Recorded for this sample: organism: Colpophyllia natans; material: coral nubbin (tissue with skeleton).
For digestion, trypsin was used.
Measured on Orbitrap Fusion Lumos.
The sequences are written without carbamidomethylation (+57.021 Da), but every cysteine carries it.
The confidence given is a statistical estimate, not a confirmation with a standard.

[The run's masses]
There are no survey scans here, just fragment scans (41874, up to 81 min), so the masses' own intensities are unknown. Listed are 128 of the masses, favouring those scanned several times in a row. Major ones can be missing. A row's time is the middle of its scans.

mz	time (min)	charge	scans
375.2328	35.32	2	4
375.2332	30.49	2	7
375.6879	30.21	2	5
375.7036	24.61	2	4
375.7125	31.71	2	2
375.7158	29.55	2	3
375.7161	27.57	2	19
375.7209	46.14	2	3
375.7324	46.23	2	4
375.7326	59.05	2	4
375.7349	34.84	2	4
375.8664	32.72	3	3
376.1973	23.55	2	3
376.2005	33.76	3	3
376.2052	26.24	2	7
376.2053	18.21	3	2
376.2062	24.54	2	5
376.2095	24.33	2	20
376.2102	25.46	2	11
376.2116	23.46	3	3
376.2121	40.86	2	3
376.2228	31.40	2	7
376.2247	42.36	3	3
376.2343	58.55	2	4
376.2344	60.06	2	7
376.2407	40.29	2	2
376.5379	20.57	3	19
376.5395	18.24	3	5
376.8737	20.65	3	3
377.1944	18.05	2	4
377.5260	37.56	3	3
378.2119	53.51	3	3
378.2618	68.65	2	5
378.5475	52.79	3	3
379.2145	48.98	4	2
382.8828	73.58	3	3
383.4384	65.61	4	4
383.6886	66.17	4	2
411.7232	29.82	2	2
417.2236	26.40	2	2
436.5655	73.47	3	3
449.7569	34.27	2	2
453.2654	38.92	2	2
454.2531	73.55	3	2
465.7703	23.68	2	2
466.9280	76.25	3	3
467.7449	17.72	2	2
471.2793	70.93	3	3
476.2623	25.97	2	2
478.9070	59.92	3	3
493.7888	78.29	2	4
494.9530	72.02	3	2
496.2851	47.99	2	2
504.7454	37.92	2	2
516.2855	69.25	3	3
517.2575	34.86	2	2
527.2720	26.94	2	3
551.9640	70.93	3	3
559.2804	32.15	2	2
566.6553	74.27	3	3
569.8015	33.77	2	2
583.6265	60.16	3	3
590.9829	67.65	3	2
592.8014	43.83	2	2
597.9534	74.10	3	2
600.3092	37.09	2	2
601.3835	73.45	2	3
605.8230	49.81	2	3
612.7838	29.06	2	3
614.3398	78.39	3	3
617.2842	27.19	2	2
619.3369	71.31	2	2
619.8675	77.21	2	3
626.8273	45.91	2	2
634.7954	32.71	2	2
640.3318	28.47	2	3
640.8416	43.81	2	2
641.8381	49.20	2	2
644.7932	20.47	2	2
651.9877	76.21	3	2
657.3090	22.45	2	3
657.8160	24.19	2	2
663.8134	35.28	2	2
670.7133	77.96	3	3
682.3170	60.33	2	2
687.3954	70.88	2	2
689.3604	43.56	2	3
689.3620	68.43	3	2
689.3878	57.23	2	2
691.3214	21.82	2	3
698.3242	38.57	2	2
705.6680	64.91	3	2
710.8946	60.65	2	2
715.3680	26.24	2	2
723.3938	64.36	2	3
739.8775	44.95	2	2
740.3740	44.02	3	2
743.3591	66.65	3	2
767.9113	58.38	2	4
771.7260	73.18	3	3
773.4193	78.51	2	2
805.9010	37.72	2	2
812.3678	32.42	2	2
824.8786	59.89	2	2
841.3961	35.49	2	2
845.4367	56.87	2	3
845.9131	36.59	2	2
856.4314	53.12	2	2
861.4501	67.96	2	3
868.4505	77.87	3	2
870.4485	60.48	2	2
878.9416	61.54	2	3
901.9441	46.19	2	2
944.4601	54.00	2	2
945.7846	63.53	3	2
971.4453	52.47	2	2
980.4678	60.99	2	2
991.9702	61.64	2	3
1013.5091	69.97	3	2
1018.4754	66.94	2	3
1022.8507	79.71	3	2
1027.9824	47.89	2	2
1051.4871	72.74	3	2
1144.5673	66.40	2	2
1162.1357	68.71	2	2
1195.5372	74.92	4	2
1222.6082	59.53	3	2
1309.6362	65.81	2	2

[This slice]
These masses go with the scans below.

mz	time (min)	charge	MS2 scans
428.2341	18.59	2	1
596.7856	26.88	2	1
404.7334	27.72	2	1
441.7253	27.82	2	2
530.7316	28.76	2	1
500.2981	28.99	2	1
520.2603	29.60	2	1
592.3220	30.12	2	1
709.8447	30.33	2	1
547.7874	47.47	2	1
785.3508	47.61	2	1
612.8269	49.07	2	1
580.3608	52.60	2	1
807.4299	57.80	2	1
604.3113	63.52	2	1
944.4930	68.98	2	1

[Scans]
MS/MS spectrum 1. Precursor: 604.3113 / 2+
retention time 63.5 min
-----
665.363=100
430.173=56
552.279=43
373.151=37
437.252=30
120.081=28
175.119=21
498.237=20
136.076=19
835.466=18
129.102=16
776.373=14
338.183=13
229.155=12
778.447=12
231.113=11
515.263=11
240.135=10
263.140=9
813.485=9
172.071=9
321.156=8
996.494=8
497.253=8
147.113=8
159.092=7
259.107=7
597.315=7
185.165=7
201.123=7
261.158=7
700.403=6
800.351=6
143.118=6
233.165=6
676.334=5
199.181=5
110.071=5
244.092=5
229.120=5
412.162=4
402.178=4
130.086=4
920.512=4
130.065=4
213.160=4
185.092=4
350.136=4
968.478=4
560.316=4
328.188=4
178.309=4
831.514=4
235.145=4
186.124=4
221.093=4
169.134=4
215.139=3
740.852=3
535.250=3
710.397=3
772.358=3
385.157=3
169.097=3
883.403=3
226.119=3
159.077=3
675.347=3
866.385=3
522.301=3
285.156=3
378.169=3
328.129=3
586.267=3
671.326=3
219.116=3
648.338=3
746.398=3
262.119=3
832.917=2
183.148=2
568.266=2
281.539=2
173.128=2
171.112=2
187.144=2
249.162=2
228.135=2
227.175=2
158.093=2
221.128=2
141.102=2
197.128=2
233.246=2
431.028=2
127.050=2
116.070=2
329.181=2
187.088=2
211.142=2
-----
Matched peaks: 175.12 (y1) | 338.18 (y2) | 437.25 (y3) | 552.28 (y4) | 665.36 (y5) | 778.45 (y6) | 835.47 (y7) | 259.11 (b2) | 373.15 (b3) | 430.17 (b4) | 158.09 (y1-NH3) | 321.16 (y2-NH3) | 535.25 (y4-NH3) | 648.34 (y5-NH3) | 412.16 (b4-H2O) | 231.11 (a2) | 402.18 (a4) | 143.12 (int(GI-CO)) | 171.11 (int(GI)) | 172.07 (int(NG)) | 199.18 (int(II-CO)) | 201.12 (int(ID-CO)) | 227.18 (int(II)) | 229.12 (int(ID)) | 235.15 (int(VY-CO)) | 262.12 (int(FN)) | 263.14 (int(VY)) | 285.16 (int(NGI)) | 328.19 (int(IDV)) | 378.17 (int(DVY)) | 120.08 (imm F) | 136.08 (imm Y)
Hits:
- [Gln->pyro-Glu]-QFNGIIDVYR 99%

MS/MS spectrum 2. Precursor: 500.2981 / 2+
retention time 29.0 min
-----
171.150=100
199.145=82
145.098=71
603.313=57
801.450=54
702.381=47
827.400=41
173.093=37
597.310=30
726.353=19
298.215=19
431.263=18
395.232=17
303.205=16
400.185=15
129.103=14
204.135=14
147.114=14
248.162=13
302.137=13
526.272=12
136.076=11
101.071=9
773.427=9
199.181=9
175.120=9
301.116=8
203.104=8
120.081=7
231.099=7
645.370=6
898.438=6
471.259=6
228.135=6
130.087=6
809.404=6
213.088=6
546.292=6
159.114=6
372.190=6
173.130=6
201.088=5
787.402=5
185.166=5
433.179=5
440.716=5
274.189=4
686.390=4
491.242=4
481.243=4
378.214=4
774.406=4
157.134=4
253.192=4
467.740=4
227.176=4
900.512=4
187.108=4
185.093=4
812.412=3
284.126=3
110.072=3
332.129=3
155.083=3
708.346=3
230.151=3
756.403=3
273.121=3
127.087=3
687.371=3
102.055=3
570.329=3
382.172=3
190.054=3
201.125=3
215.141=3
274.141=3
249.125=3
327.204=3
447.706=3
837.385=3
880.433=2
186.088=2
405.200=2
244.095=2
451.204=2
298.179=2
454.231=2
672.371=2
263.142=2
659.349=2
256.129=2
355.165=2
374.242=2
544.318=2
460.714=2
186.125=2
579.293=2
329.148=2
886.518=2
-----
Matched peaks: 147.11 (y1) | 204.14 (y2) | 303.21 (y3) | 374.24 (y4) | 431.26 (y5) | 546.29 (y6) | 603.31 (y7) | 702.38 (y8) | 801.45 (y9) | 900.51 (y10) | 199.15 (b2) | 298.22 (b3) | 129.10 (y1-H2O) | 130.09 (y1-NH3) | 186.13 (y2-H2O) | 187.11 (y2-NH3) | 171.15 (a2) | 228.14 (int(GAV)) | 244.10 (int(N[Deamidated]GA)) | 301.12 (int(GN[Deamidated]GA)) | 329.15 (int(VGN[Deamidated]G))
Hits:
- VVVVGN[Deamidated]GAVGK 99%

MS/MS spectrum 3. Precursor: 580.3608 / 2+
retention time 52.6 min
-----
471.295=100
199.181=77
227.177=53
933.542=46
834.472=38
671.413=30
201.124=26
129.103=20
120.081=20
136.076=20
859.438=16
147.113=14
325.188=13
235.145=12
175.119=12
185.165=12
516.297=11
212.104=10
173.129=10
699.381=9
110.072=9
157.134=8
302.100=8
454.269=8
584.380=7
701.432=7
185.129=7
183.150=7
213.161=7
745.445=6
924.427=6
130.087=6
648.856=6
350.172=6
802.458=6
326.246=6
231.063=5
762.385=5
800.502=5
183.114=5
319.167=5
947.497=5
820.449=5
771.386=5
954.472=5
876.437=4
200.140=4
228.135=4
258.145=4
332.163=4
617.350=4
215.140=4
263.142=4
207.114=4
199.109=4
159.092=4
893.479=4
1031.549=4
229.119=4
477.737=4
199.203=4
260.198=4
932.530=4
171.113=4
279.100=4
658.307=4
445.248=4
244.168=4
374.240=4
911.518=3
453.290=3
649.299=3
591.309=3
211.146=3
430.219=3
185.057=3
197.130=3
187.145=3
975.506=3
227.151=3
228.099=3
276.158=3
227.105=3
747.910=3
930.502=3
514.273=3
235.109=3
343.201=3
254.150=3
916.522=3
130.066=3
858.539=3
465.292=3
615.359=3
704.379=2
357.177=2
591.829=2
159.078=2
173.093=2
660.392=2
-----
Matched peaks: 147.11 (y1) | 260.20 (y2) | 374.24 (y3) | 471.30 (y4) | 584.38 (y5) | 671.41 (y6) | 834.47 (y7) | 933.54 (y8) | 227.18 (b2) | 326.25 (b3) | 129.10 (y1-H2O) | 130.09 (y1-NH3) | 454.27 (y4-NH3) | 916.52 (y8-NH3) | 199.18 (a2) | 173.13 (int(SI-CO)) | 183.11 (int(SI-H2O)) | 183.15 (int(IP-CO)) | 185.17 (int(IV-CO)) | 200.14 (int(NL-CO)) | 201.12 (int(SI)) | 211.15 (int(IP)) | 212.10 (int(PN)) | 213.16 (int(IV)) | 228.14 (int(NL)) | 235.15 (int(VY-CO)) | 263.14 (int(VY)) | 325.19 (int(IPN)) | 332.16 (int(VYS-H2O)) | 350.17 (int(VYS)) | 136.08 (imm Y)
Hits:
- LIVYSIPNLK 99%

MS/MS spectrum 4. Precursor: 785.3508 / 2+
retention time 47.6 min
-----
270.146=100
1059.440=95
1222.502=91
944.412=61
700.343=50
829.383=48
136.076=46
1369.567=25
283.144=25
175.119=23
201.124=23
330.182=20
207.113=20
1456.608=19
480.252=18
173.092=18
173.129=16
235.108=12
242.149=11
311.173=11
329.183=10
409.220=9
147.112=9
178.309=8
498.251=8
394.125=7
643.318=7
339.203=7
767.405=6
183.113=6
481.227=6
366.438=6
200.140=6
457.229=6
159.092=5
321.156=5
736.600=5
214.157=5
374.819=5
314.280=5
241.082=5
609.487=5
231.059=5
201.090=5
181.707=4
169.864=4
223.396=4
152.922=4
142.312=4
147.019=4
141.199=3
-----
Matched peaks: 175.12 (y1) | 409.22 (y3) | 480.25 (y4) | 643.32 (y5) | 700.34 (y6) | 829.38 (y7) | 944.41 (y8) | 1059.44 (y9) | 1222.50 (y10) | 1369.57 (y11) | 1456.61 (y12) | 201.12 (b2) | 321.16 (y2-NH3) | 183.11 (b2-H2O) | 330.18 (b3-H2O) | 173.13 (a2) | 207.11 (int(SF-CO)) | 231.06 (int(DD)) | 235.11 (int(SF)) | 394.13 (int(YDD)) | 136.08 (imm Y)
Hits:
- LSFYDDEGYAAYR 99%

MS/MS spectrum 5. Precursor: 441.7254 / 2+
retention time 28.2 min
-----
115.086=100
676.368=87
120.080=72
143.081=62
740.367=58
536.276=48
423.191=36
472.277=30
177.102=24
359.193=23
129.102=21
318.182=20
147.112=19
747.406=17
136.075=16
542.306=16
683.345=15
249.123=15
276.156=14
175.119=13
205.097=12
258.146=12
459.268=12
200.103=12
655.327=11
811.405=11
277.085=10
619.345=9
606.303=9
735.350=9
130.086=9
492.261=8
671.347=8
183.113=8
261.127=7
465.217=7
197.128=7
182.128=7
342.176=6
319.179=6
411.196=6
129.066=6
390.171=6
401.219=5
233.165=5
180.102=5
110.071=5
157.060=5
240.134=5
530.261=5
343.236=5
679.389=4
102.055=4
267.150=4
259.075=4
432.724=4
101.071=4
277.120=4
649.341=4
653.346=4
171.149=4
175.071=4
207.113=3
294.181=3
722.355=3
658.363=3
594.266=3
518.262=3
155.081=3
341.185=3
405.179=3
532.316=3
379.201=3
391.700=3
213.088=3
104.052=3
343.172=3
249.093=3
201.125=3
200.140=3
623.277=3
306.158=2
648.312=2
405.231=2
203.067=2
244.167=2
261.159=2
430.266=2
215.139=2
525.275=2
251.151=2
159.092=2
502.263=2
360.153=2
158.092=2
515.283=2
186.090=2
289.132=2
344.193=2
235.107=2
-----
Matched peaks: 147.11 (y1) | 276.16 (y2) | 423.19 (y3) | 536.28 (y4) | 683.35 (y5) | 342.18 (y5²⁺) | 740.37 (y6) | 811.41 (y7) | 143.08 (b2) | 200.10 (b3) | 129.10 (y1-H2O) | 130.09 (y1-NH3) | 258.15 (y2-H2O) | 359.19 (y3-CH4SO) | 405.18 (y3-H2O) | 472.28 (y4-CH4SO) | 518.26 (y4-H2O) | 619.35 (y5-CH4SO) | 676.37 (y6-CH4SO) | 722.36 (y6-H2O) | 747.41 (y7-CH4SO) | 115.09 (a2) | 432.72 (parent-H2O²⁺) | 101.07 (int(AG-CO)) | 129.07 (int(AG)) | 177.10 (int(GF-CO)) | 205.10 (int(GF)) | 233.17 (int(FL-CO)) | 259.08 (int(M[Oxidation]E-H2O)) | 261.13 (int(LM[Oxidation])) | 261.16 (int(FL)) | 277.09 (int(M[Oxidation]E)) | 318.18 (int(GFL)) | 390.17 (int(LM[Oxidation]E)) | 465.22 (int(GFLM[Oxidation])) | 102.06 (imm E) | 104.05 (imm M) | 120.08 (imm F)
Hits:
- AAGFLM[Oxidation]EK 99%

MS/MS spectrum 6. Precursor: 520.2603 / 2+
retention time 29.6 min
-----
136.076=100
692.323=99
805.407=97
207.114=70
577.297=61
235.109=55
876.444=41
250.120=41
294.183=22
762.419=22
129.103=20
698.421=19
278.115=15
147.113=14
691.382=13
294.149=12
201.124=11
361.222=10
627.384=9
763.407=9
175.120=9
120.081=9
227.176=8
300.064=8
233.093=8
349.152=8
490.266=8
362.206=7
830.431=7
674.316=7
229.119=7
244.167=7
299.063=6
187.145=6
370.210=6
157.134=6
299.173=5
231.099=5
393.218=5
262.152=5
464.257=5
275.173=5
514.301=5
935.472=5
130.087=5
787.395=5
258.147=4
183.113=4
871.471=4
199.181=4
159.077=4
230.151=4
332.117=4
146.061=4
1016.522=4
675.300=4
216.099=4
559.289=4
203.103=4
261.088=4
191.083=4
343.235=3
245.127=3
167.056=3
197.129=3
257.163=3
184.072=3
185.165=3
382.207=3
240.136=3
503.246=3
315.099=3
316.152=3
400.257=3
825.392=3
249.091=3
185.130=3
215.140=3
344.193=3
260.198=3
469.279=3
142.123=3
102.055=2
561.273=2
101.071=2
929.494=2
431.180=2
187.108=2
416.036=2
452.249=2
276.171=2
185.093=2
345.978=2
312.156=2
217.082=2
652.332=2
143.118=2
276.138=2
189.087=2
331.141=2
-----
Matched peaks: 175.12 (y1) | 262.15 (y2) | 361.22 (y3) | 490.27 (y4) | 577.30 (y5) | 692.32 (y6) | 805.41 (y7) | 876.44 (y8) | 235.11 (b2) | 245.13 (y2-NH3) | 344.19 (y3-NH3) | 559.29 (y5-H2O) | 674.32 (y6-H2O) | 675.30 (y6-NH3) | 787.40 (y7-H2O) | 207.11 (a2) | 157.13 (int(AI-CO)) | 185.13 (int(AI)) | 187.11 (int(VS)) | 189.09 (int(SE-CO)) | 201.12 (int(ID-CO)) | 217.08 (int(SE)) | 229.12 (int(ID)) | 316.15 (int(IDS)) | 431.18 (int(DSEV)) | 102.06 (imm E) | 136.08 (imm Y)
Hits:
- YAIDSEVSR 99%

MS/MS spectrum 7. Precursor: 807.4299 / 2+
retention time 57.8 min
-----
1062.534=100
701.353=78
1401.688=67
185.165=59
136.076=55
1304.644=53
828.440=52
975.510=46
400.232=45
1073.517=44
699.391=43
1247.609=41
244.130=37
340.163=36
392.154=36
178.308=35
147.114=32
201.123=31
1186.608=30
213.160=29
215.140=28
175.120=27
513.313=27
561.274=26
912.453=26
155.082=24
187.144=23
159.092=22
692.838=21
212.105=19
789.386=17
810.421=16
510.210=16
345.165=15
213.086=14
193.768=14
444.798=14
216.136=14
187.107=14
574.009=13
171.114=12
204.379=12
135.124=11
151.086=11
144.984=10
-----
Matched peaks: 244.13 (y2) | 400.23 (y3) | 513.31 (y4) | 699.39 (y5) | 828.44 (y6) | 975.51 (y7) | 1062.53 (y8) | 1247.61 (y10) | 1304.64 (y11) | 1401.69 (y12) | 701.35 (y12²⁺) | 213.16 (b2) | 810.42 (y6-H2O) | 692.84 (y12-NH3²⁺) | 185.17 (a2) | 155.08 (int(PG)) | 212.11 (int(PGG)) | 340.16 (int(PGGQ)) | 159.09 (imm W)
Hits:
- VLPGGQSFEWLRPQ 99%

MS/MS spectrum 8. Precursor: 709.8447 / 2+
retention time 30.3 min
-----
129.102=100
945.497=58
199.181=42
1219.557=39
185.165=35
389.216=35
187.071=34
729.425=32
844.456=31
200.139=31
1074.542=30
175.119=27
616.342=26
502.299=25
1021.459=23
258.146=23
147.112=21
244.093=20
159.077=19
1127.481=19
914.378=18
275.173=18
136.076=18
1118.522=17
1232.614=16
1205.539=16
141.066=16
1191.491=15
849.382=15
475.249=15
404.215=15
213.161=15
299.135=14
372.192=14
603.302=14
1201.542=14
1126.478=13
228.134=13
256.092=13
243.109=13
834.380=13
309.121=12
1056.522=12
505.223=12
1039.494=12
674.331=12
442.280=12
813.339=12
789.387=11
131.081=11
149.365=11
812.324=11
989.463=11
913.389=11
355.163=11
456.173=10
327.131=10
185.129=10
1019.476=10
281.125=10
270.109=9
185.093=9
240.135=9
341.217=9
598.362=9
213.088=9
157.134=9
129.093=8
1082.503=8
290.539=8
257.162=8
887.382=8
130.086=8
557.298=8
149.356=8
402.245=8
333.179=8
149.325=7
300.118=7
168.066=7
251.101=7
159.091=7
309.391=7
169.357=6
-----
Matched peaks: 147.11 (y1) | 275.17 (y2) | 389.22 (y3) | 502.30 (y4) | 616.34 (y5) | 729.43 (y6) | 844.46 (y7) | 945.50 (y8) | 1074.54 (y9) | 1232.61 (y11) | 674.33 (y12²⁺) | 187.07 (b2) | 244.09 (b3) | 129.10 (y1-H2O) | 130.09 (y1-NH3) | 257.16 (y2-H2O) | 258.15 (y2-NH3) | 372.19 (y3-NH3) | 1056.52 (y9-H2O) | 327.13 (b4-H2O) | 456.17 (b5-H2O) | 1127.48 (b11-NH3) | 159.08 (a2) | 341.22 (int(LNL))
Hits:
- ADGTETDLNLNQK 99%

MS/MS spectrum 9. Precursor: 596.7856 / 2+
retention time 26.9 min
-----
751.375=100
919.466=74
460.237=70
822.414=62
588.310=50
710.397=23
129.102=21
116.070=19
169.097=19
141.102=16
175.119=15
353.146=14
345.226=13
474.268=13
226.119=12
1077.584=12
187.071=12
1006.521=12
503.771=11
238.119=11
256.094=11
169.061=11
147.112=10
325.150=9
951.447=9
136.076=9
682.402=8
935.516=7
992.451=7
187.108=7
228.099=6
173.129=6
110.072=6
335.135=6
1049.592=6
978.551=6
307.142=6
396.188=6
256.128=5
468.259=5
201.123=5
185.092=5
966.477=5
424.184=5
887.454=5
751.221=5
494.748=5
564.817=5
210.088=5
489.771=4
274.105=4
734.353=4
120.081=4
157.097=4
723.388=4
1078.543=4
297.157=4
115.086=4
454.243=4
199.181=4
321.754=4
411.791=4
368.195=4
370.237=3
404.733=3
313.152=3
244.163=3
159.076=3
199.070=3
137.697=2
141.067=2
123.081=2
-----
Matched peaks: 175.12 (y1) | 345.23 (y3) | 474.27 (y4) | 588.31 (y5) | 751.38 (y6) | 822.41 (y7) | 919.47 (y8) | 460.24 (y8²⁺) | 187.07 (b2) | 274.11 (b3) | 734.35 (y6-NH3) | 494.75 (y9-H2O²⁺) | 169.06 (b2-H2O) | 256.09 (b3-H2O) | 353.15 (b4-H2O) | 424.18 (b5-H2O) | 159.08 (a2) | 141.10 (int(PA-CO)) | 157.10 (int(SP-CO)) | 169.10 (int(PA)) | 185.09 (int(SP)) | 238.12 (int(SPA-H2O)) | 256.13 (int(SPA)) | 313.15 (int(GSPA)) | 136.08 (imm Y)
Hits:
- EGSPAYNEGLR 99%

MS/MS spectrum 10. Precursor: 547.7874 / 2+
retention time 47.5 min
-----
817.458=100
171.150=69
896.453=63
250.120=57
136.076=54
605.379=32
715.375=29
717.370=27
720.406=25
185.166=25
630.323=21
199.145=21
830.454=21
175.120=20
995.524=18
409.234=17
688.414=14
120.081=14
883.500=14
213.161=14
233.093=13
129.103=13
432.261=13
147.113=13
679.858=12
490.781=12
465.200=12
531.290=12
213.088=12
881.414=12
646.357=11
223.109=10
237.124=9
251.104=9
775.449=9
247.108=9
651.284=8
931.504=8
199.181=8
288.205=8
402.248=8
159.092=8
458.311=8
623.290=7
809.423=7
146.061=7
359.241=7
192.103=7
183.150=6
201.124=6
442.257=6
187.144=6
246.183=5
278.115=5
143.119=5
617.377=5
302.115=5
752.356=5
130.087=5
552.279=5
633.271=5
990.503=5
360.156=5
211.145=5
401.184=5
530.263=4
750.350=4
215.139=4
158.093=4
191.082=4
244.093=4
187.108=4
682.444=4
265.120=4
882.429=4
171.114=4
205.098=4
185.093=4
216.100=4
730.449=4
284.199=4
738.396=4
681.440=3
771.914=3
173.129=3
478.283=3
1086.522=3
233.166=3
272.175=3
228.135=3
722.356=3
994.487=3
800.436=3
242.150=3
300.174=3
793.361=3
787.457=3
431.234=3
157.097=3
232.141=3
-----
Matched peaks: 175.12 (y1) | 288.21 (y2) | 402.25 (y4) | 531.29 (y5) | 717.37 (y6) | 830.45 (y7) | 931.50 (y8) | 265.12 (b2) | 750.35 (b6) | 158.09 (y1-NH3) | 247.11 (b2-H2O) | 237.12 (a2) | 722.36 (a6) | 136.08 (imm Y) | 159.09 (imm W)
Hits:
- YTLWEGGIR 99%

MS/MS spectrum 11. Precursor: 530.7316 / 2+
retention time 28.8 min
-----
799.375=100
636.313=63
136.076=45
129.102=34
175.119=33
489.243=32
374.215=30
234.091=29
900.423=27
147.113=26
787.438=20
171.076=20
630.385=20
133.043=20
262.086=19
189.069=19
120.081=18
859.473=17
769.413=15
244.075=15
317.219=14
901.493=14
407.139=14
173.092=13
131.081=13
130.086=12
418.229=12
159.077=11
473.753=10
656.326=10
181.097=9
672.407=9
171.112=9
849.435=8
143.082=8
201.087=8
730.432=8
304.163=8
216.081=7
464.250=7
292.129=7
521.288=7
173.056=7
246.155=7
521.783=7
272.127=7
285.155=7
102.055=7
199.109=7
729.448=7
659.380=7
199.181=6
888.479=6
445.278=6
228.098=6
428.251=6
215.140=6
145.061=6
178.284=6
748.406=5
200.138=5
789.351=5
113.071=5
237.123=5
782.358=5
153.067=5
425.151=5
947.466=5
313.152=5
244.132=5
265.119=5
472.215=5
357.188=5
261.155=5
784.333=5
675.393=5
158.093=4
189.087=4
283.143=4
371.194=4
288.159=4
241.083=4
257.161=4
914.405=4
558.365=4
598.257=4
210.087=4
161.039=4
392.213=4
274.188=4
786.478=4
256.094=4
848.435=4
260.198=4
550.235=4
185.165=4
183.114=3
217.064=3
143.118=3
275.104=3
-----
Matched peaks: 175.12 (y1) | 246.16 (y2) | 374.22 (y3) | 489.24 (y4) | 636.31 (y5) | 799.38 (y6) | 900.42 (y7) | 262.09 (b2) | 425.15 (b3) | 158.09 (y1-NH3) | 357.19 (y3-NH3) | 472.22 (y4-NH3) | 244.08 (b2-H2O) | 407.14 (b3-H2O) | 133.04 (a1) | 234.09 (a2) | 237.12 (int(TY-CO)) | 265.12 (int(TY)) | 120.08 (imm F) | 136.08 (imm Y)
Hits:
- CTYFDQAR 99%

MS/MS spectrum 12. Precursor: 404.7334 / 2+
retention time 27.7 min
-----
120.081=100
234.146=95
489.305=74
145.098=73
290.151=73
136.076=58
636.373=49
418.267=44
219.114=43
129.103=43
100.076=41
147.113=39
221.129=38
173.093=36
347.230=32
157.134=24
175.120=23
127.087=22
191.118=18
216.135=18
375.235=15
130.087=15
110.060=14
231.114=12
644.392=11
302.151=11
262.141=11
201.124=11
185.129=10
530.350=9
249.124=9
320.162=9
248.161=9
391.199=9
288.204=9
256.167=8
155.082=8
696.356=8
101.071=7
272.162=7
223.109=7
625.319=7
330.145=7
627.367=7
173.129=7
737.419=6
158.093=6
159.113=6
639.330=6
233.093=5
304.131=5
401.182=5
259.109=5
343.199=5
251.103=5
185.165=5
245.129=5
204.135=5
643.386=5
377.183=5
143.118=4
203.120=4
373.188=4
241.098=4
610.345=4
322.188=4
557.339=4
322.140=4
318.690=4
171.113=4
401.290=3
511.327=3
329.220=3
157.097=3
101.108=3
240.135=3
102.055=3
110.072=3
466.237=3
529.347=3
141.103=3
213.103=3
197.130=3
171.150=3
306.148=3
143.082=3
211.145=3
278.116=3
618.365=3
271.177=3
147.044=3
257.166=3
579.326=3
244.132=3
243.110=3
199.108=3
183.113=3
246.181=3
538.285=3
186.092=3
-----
Matched peaks: 147.11 (y1) | 234.15 (y2) | 347.23 (y3) | 418.27 (y4) | 489.31 (y5) | 636.37 (y6) | 318.69 (y6²⁺) | 737.42 (y7) | 173.09 (b2) | 320.16 (b3) | 391.20 (b4) | 129.10 (y1-H2O) | 130.09 (y1-NH3) | 216.14 (y2-H2O) | 329.22 (y3-H2O) | 201.12 (y4-NH3²⁺) | 618.37 (y6-H2O) | 155.08 (b2-H2O) | 302.15 (b3-H2O) | 373.19 (b4-H2O) | 145.10 (a2) | 143.08 (int(AA)) | 157.13 (int(AI-CO)) | 185.13 (int(AI)) | 191.12 (int(FA-CO)) | 219.11 (int(FA)) | 221.13 (int(TF-CO)) | 231.11 (int(TF-H2O)) | 249.12 (int(TF)) | 256.17 (int(AAI)) | 272.16 (int(AIS)) | 290.15 (int(FAA)) | 343.20 (int(AAIS)) | 101.11 (imm K) | 120.08 (imm F)
Hits:
- ATFAAISK 99%

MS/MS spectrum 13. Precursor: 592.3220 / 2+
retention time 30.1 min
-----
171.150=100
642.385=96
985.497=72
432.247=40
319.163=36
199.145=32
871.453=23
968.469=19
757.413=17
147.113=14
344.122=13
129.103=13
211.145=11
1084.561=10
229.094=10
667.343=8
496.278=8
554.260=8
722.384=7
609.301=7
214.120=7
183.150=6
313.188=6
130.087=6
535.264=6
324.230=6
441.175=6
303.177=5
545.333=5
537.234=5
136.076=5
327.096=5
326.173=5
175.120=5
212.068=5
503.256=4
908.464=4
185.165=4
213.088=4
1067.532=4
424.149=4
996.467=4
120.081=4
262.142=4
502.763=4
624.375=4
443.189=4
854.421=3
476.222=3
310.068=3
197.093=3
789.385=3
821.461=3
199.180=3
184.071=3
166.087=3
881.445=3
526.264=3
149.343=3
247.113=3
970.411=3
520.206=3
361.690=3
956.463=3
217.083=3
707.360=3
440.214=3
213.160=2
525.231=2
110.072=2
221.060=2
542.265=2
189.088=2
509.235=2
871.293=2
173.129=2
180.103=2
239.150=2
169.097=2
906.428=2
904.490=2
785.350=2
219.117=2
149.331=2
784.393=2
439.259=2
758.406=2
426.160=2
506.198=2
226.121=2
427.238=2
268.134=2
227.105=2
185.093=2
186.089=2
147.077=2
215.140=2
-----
Matched peaks: 147.11 (y1) | 262.14 (y2) | 319.16 (y3) | 432.25 (y4) | 545.33 (y5) | 642.39 (y6) | 757.41 (y7) | 871.45 (y8) | 985.50 (y9) | 1084.56 (y10) | 199.15 (b2) | 313.19 (b3) | 542.27 (b5) | 129.10 (y1-H2O) | 130.09 (y1-NH3) | 624.38 (y6-H2O) | 854.42 (y8-NH3) | 968.47 (y9-NH3) | 1067.53 (y10-NH3) | 525.23 (b5-NH3) | 904.49 (b9-H2O) | 171.15 (a2) | 183.15 (int(PI-CO)) | 185.09 (int(DP-CO)) | 211.15 (int(PI)) | 213.09 (int(DP)) | 214.12 (int(VN)) | 229.09 (int(NN)) | 324.23 (int(PII)) | 326.17 (int(DPI)) | 344.12 (int(NND)) | 439.26 (int(DPII)) | 440.21 (int(NDPI)) | 441.18 (int(NNDP)) | 443.19 (int(VNND)) | 496.28 (int(PIIGD))
Hits:
- VVNNDPIIGDK 99%

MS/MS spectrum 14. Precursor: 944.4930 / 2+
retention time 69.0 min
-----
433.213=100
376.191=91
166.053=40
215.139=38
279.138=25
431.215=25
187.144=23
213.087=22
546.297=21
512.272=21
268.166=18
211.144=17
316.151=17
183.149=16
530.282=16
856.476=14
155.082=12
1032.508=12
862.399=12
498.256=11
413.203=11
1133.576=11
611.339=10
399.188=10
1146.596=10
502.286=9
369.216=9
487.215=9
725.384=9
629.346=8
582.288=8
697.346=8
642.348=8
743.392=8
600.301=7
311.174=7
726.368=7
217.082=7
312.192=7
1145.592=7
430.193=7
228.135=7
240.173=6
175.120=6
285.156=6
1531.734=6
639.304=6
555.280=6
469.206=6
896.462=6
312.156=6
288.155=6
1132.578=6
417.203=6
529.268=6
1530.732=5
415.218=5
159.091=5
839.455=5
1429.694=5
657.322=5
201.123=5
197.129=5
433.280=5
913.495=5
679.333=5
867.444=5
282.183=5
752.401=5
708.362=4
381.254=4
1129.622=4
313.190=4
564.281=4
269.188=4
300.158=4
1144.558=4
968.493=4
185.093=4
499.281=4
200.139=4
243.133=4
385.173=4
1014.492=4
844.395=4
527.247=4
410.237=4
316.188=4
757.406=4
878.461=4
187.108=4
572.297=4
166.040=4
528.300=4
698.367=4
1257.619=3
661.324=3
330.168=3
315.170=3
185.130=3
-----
Matched peaks: 166.05 (y1) | 279.14 (y2) | 376.19 (y3) | 433.21 (y4) | 546.30 (y5) | 661.32 (y6) | 862.40 (y9) | 1032.51 (y11) | 1145.59 (y12) | 215.14 (b2) | 316.19 (b3) | 431.22 (b4) | 530.28 (b5) | 629.35 (b6) | 743.39 (b7) | 856.48 (b8) | 913.50 (b9) | 312.19 (y3-CH4SO) | 369.22 (y4-CH4SO) | 844.40 (y9-H2O) | 1014.49 (y11-H2O) | 197.13 (b2-H2O) | 413.20 (b4-H2O) | 512.27 (b5-H2O) | 611.34 (b6-H2O) | 725.38 (b7-H2O) | 726.37 (b7-NH3) | 839.46 (b8-NH3) | 187.14 (a2) | 502.29 (a5) | 155.08 (int(GP)) | 183.15 (int(PL-CO)) | 200.14 (int(NI-CO)) | 211.14 (int(PL)) | 217.08 (int(TD)) | 228.14 (int(NI)) | 268.17 (int(LGP)) | 285.16 (int(NIG)) | 312.16 (int(ITD-H2O)) | 313.19 (int(VVN)) | 315.17 (int(IGGS)) | 316.15 (int(TDV)) | 330.17 (int(ITD)) | 415.22 (int(TDVV))
Hits:
- TITDVVNIGIGGSDLGPLM[Oxidation] 99%

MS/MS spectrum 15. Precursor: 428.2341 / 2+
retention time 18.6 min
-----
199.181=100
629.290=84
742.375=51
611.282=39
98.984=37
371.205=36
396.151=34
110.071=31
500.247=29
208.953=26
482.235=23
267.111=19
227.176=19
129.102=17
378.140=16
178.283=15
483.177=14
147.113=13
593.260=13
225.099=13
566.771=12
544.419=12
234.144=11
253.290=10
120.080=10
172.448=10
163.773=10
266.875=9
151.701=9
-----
Matched peaks: 147.11 (y1) | 234.14 (y2) | 371.21 (y3) | 500.25 (y4) | 629.29 (y5) | 742.38 (y6) | 227.18 (b2) | 129.10 (y1-H2O) | 482.24 (y4-H2O) | 611.28 (y5-H2O) | 199.18 (a2) | 225.10 (int(HS)) | 267.11 (int(EH)) | 378.14 (int(EEH-H2O)) | 396.15 (int(EEH)) | 110.07 (imm H)
Hits:
- LLEEHSK 99%

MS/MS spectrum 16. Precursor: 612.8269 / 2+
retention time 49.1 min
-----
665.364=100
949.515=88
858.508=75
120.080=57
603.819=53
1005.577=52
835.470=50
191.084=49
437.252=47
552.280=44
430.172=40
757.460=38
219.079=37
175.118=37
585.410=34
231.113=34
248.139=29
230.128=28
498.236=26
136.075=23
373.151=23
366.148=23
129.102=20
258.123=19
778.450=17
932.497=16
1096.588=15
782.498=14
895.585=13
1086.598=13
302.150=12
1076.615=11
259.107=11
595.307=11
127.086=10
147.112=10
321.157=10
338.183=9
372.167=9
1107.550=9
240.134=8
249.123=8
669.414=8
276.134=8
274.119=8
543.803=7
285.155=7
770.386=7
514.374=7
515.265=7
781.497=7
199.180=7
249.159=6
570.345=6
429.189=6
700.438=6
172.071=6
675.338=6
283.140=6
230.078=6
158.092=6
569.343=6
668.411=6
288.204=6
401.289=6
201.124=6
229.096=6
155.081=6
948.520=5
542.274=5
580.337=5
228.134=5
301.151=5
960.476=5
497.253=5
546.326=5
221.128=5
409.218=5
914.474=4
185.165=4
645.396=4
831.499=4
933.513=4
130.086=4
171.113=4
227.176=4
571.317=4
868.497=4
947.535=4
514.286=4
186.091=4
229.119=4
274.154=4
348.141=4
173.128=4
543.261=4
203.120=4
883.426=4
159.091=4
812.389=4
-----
Relative to scan 1, this peptide measures about 17.03 Da heavier. Shared peaks include scan 1's y1, y2, y3, y4, y5, y6 and y7. Shifted by that mass: scan 1's b2 to 276.13.
Matched peaks: 175.12 (y1) | 338.18 (y2) | 437.25 (y3) | 552.28 (y4) | 665.36 (y5) | 778.45 (y6) | 835.47 (y7) | 949.52 (y8) | 1096.59 (y9) | 276.13 (b2) | 158.09 (y1-NH3) | 321.16 (y2-NH3) | 258.12 (b2-H2O) | 259.11 (b2-NH3) | 372.17 (b3-H2O) | 373.15 (b3-NH3) | 429.19 (b4-H2O) | 430.17 (b4-NH3) | 542.27 (b5-H2O) | 543.26 (b5-NH3) | 770.39 (b7-H2O) | 248.14 (a2) | 603.82 (parent-H2O²⁺) | 171.11 (int(GI)) | 172.07 (int(NG)) | 199.18 (int(II-CO)) | 201.12 (int(ID-CO)) | 227.18 (int(II)) | 229.12 (int(ID)) | 285.16 (int(NGI)) | 120.08 (imm F) | 136.08 (imm Y)
Hits:
- QFNGIIDVYR 99%

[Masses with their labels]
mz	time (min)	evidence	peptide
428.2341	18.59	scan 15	LLEEHSK
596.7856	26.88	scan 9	EGSPAYNEGLR
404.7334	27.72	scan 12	ATFAAISK
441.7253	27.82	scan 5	AAGFLM[Oxidation]EK
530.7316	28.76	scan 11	CTYFDQAR
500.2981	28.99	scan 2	VVVVGN[Deamidated]GAVGK
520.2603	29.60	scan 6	YAIDSEVSR
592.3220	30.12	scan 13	VVNNDPIIGDK
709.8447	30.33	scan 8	ADGTETDLNLNQK
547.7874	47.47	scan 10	YTLWEGGIR
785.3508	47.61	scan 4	LSFYDDEGYAAYR
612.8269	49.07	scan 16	QFNGIIDVYR
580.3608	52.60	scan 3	LIVYSIPNLK
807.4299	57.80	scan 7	VLPGGQSFEWLRPQ
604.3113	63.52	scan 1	[Gln->pyro-Glu]-QFNGIIDVYR
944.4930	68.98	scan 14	TITDVVNIGIGGSDLGPLM[Oxidation]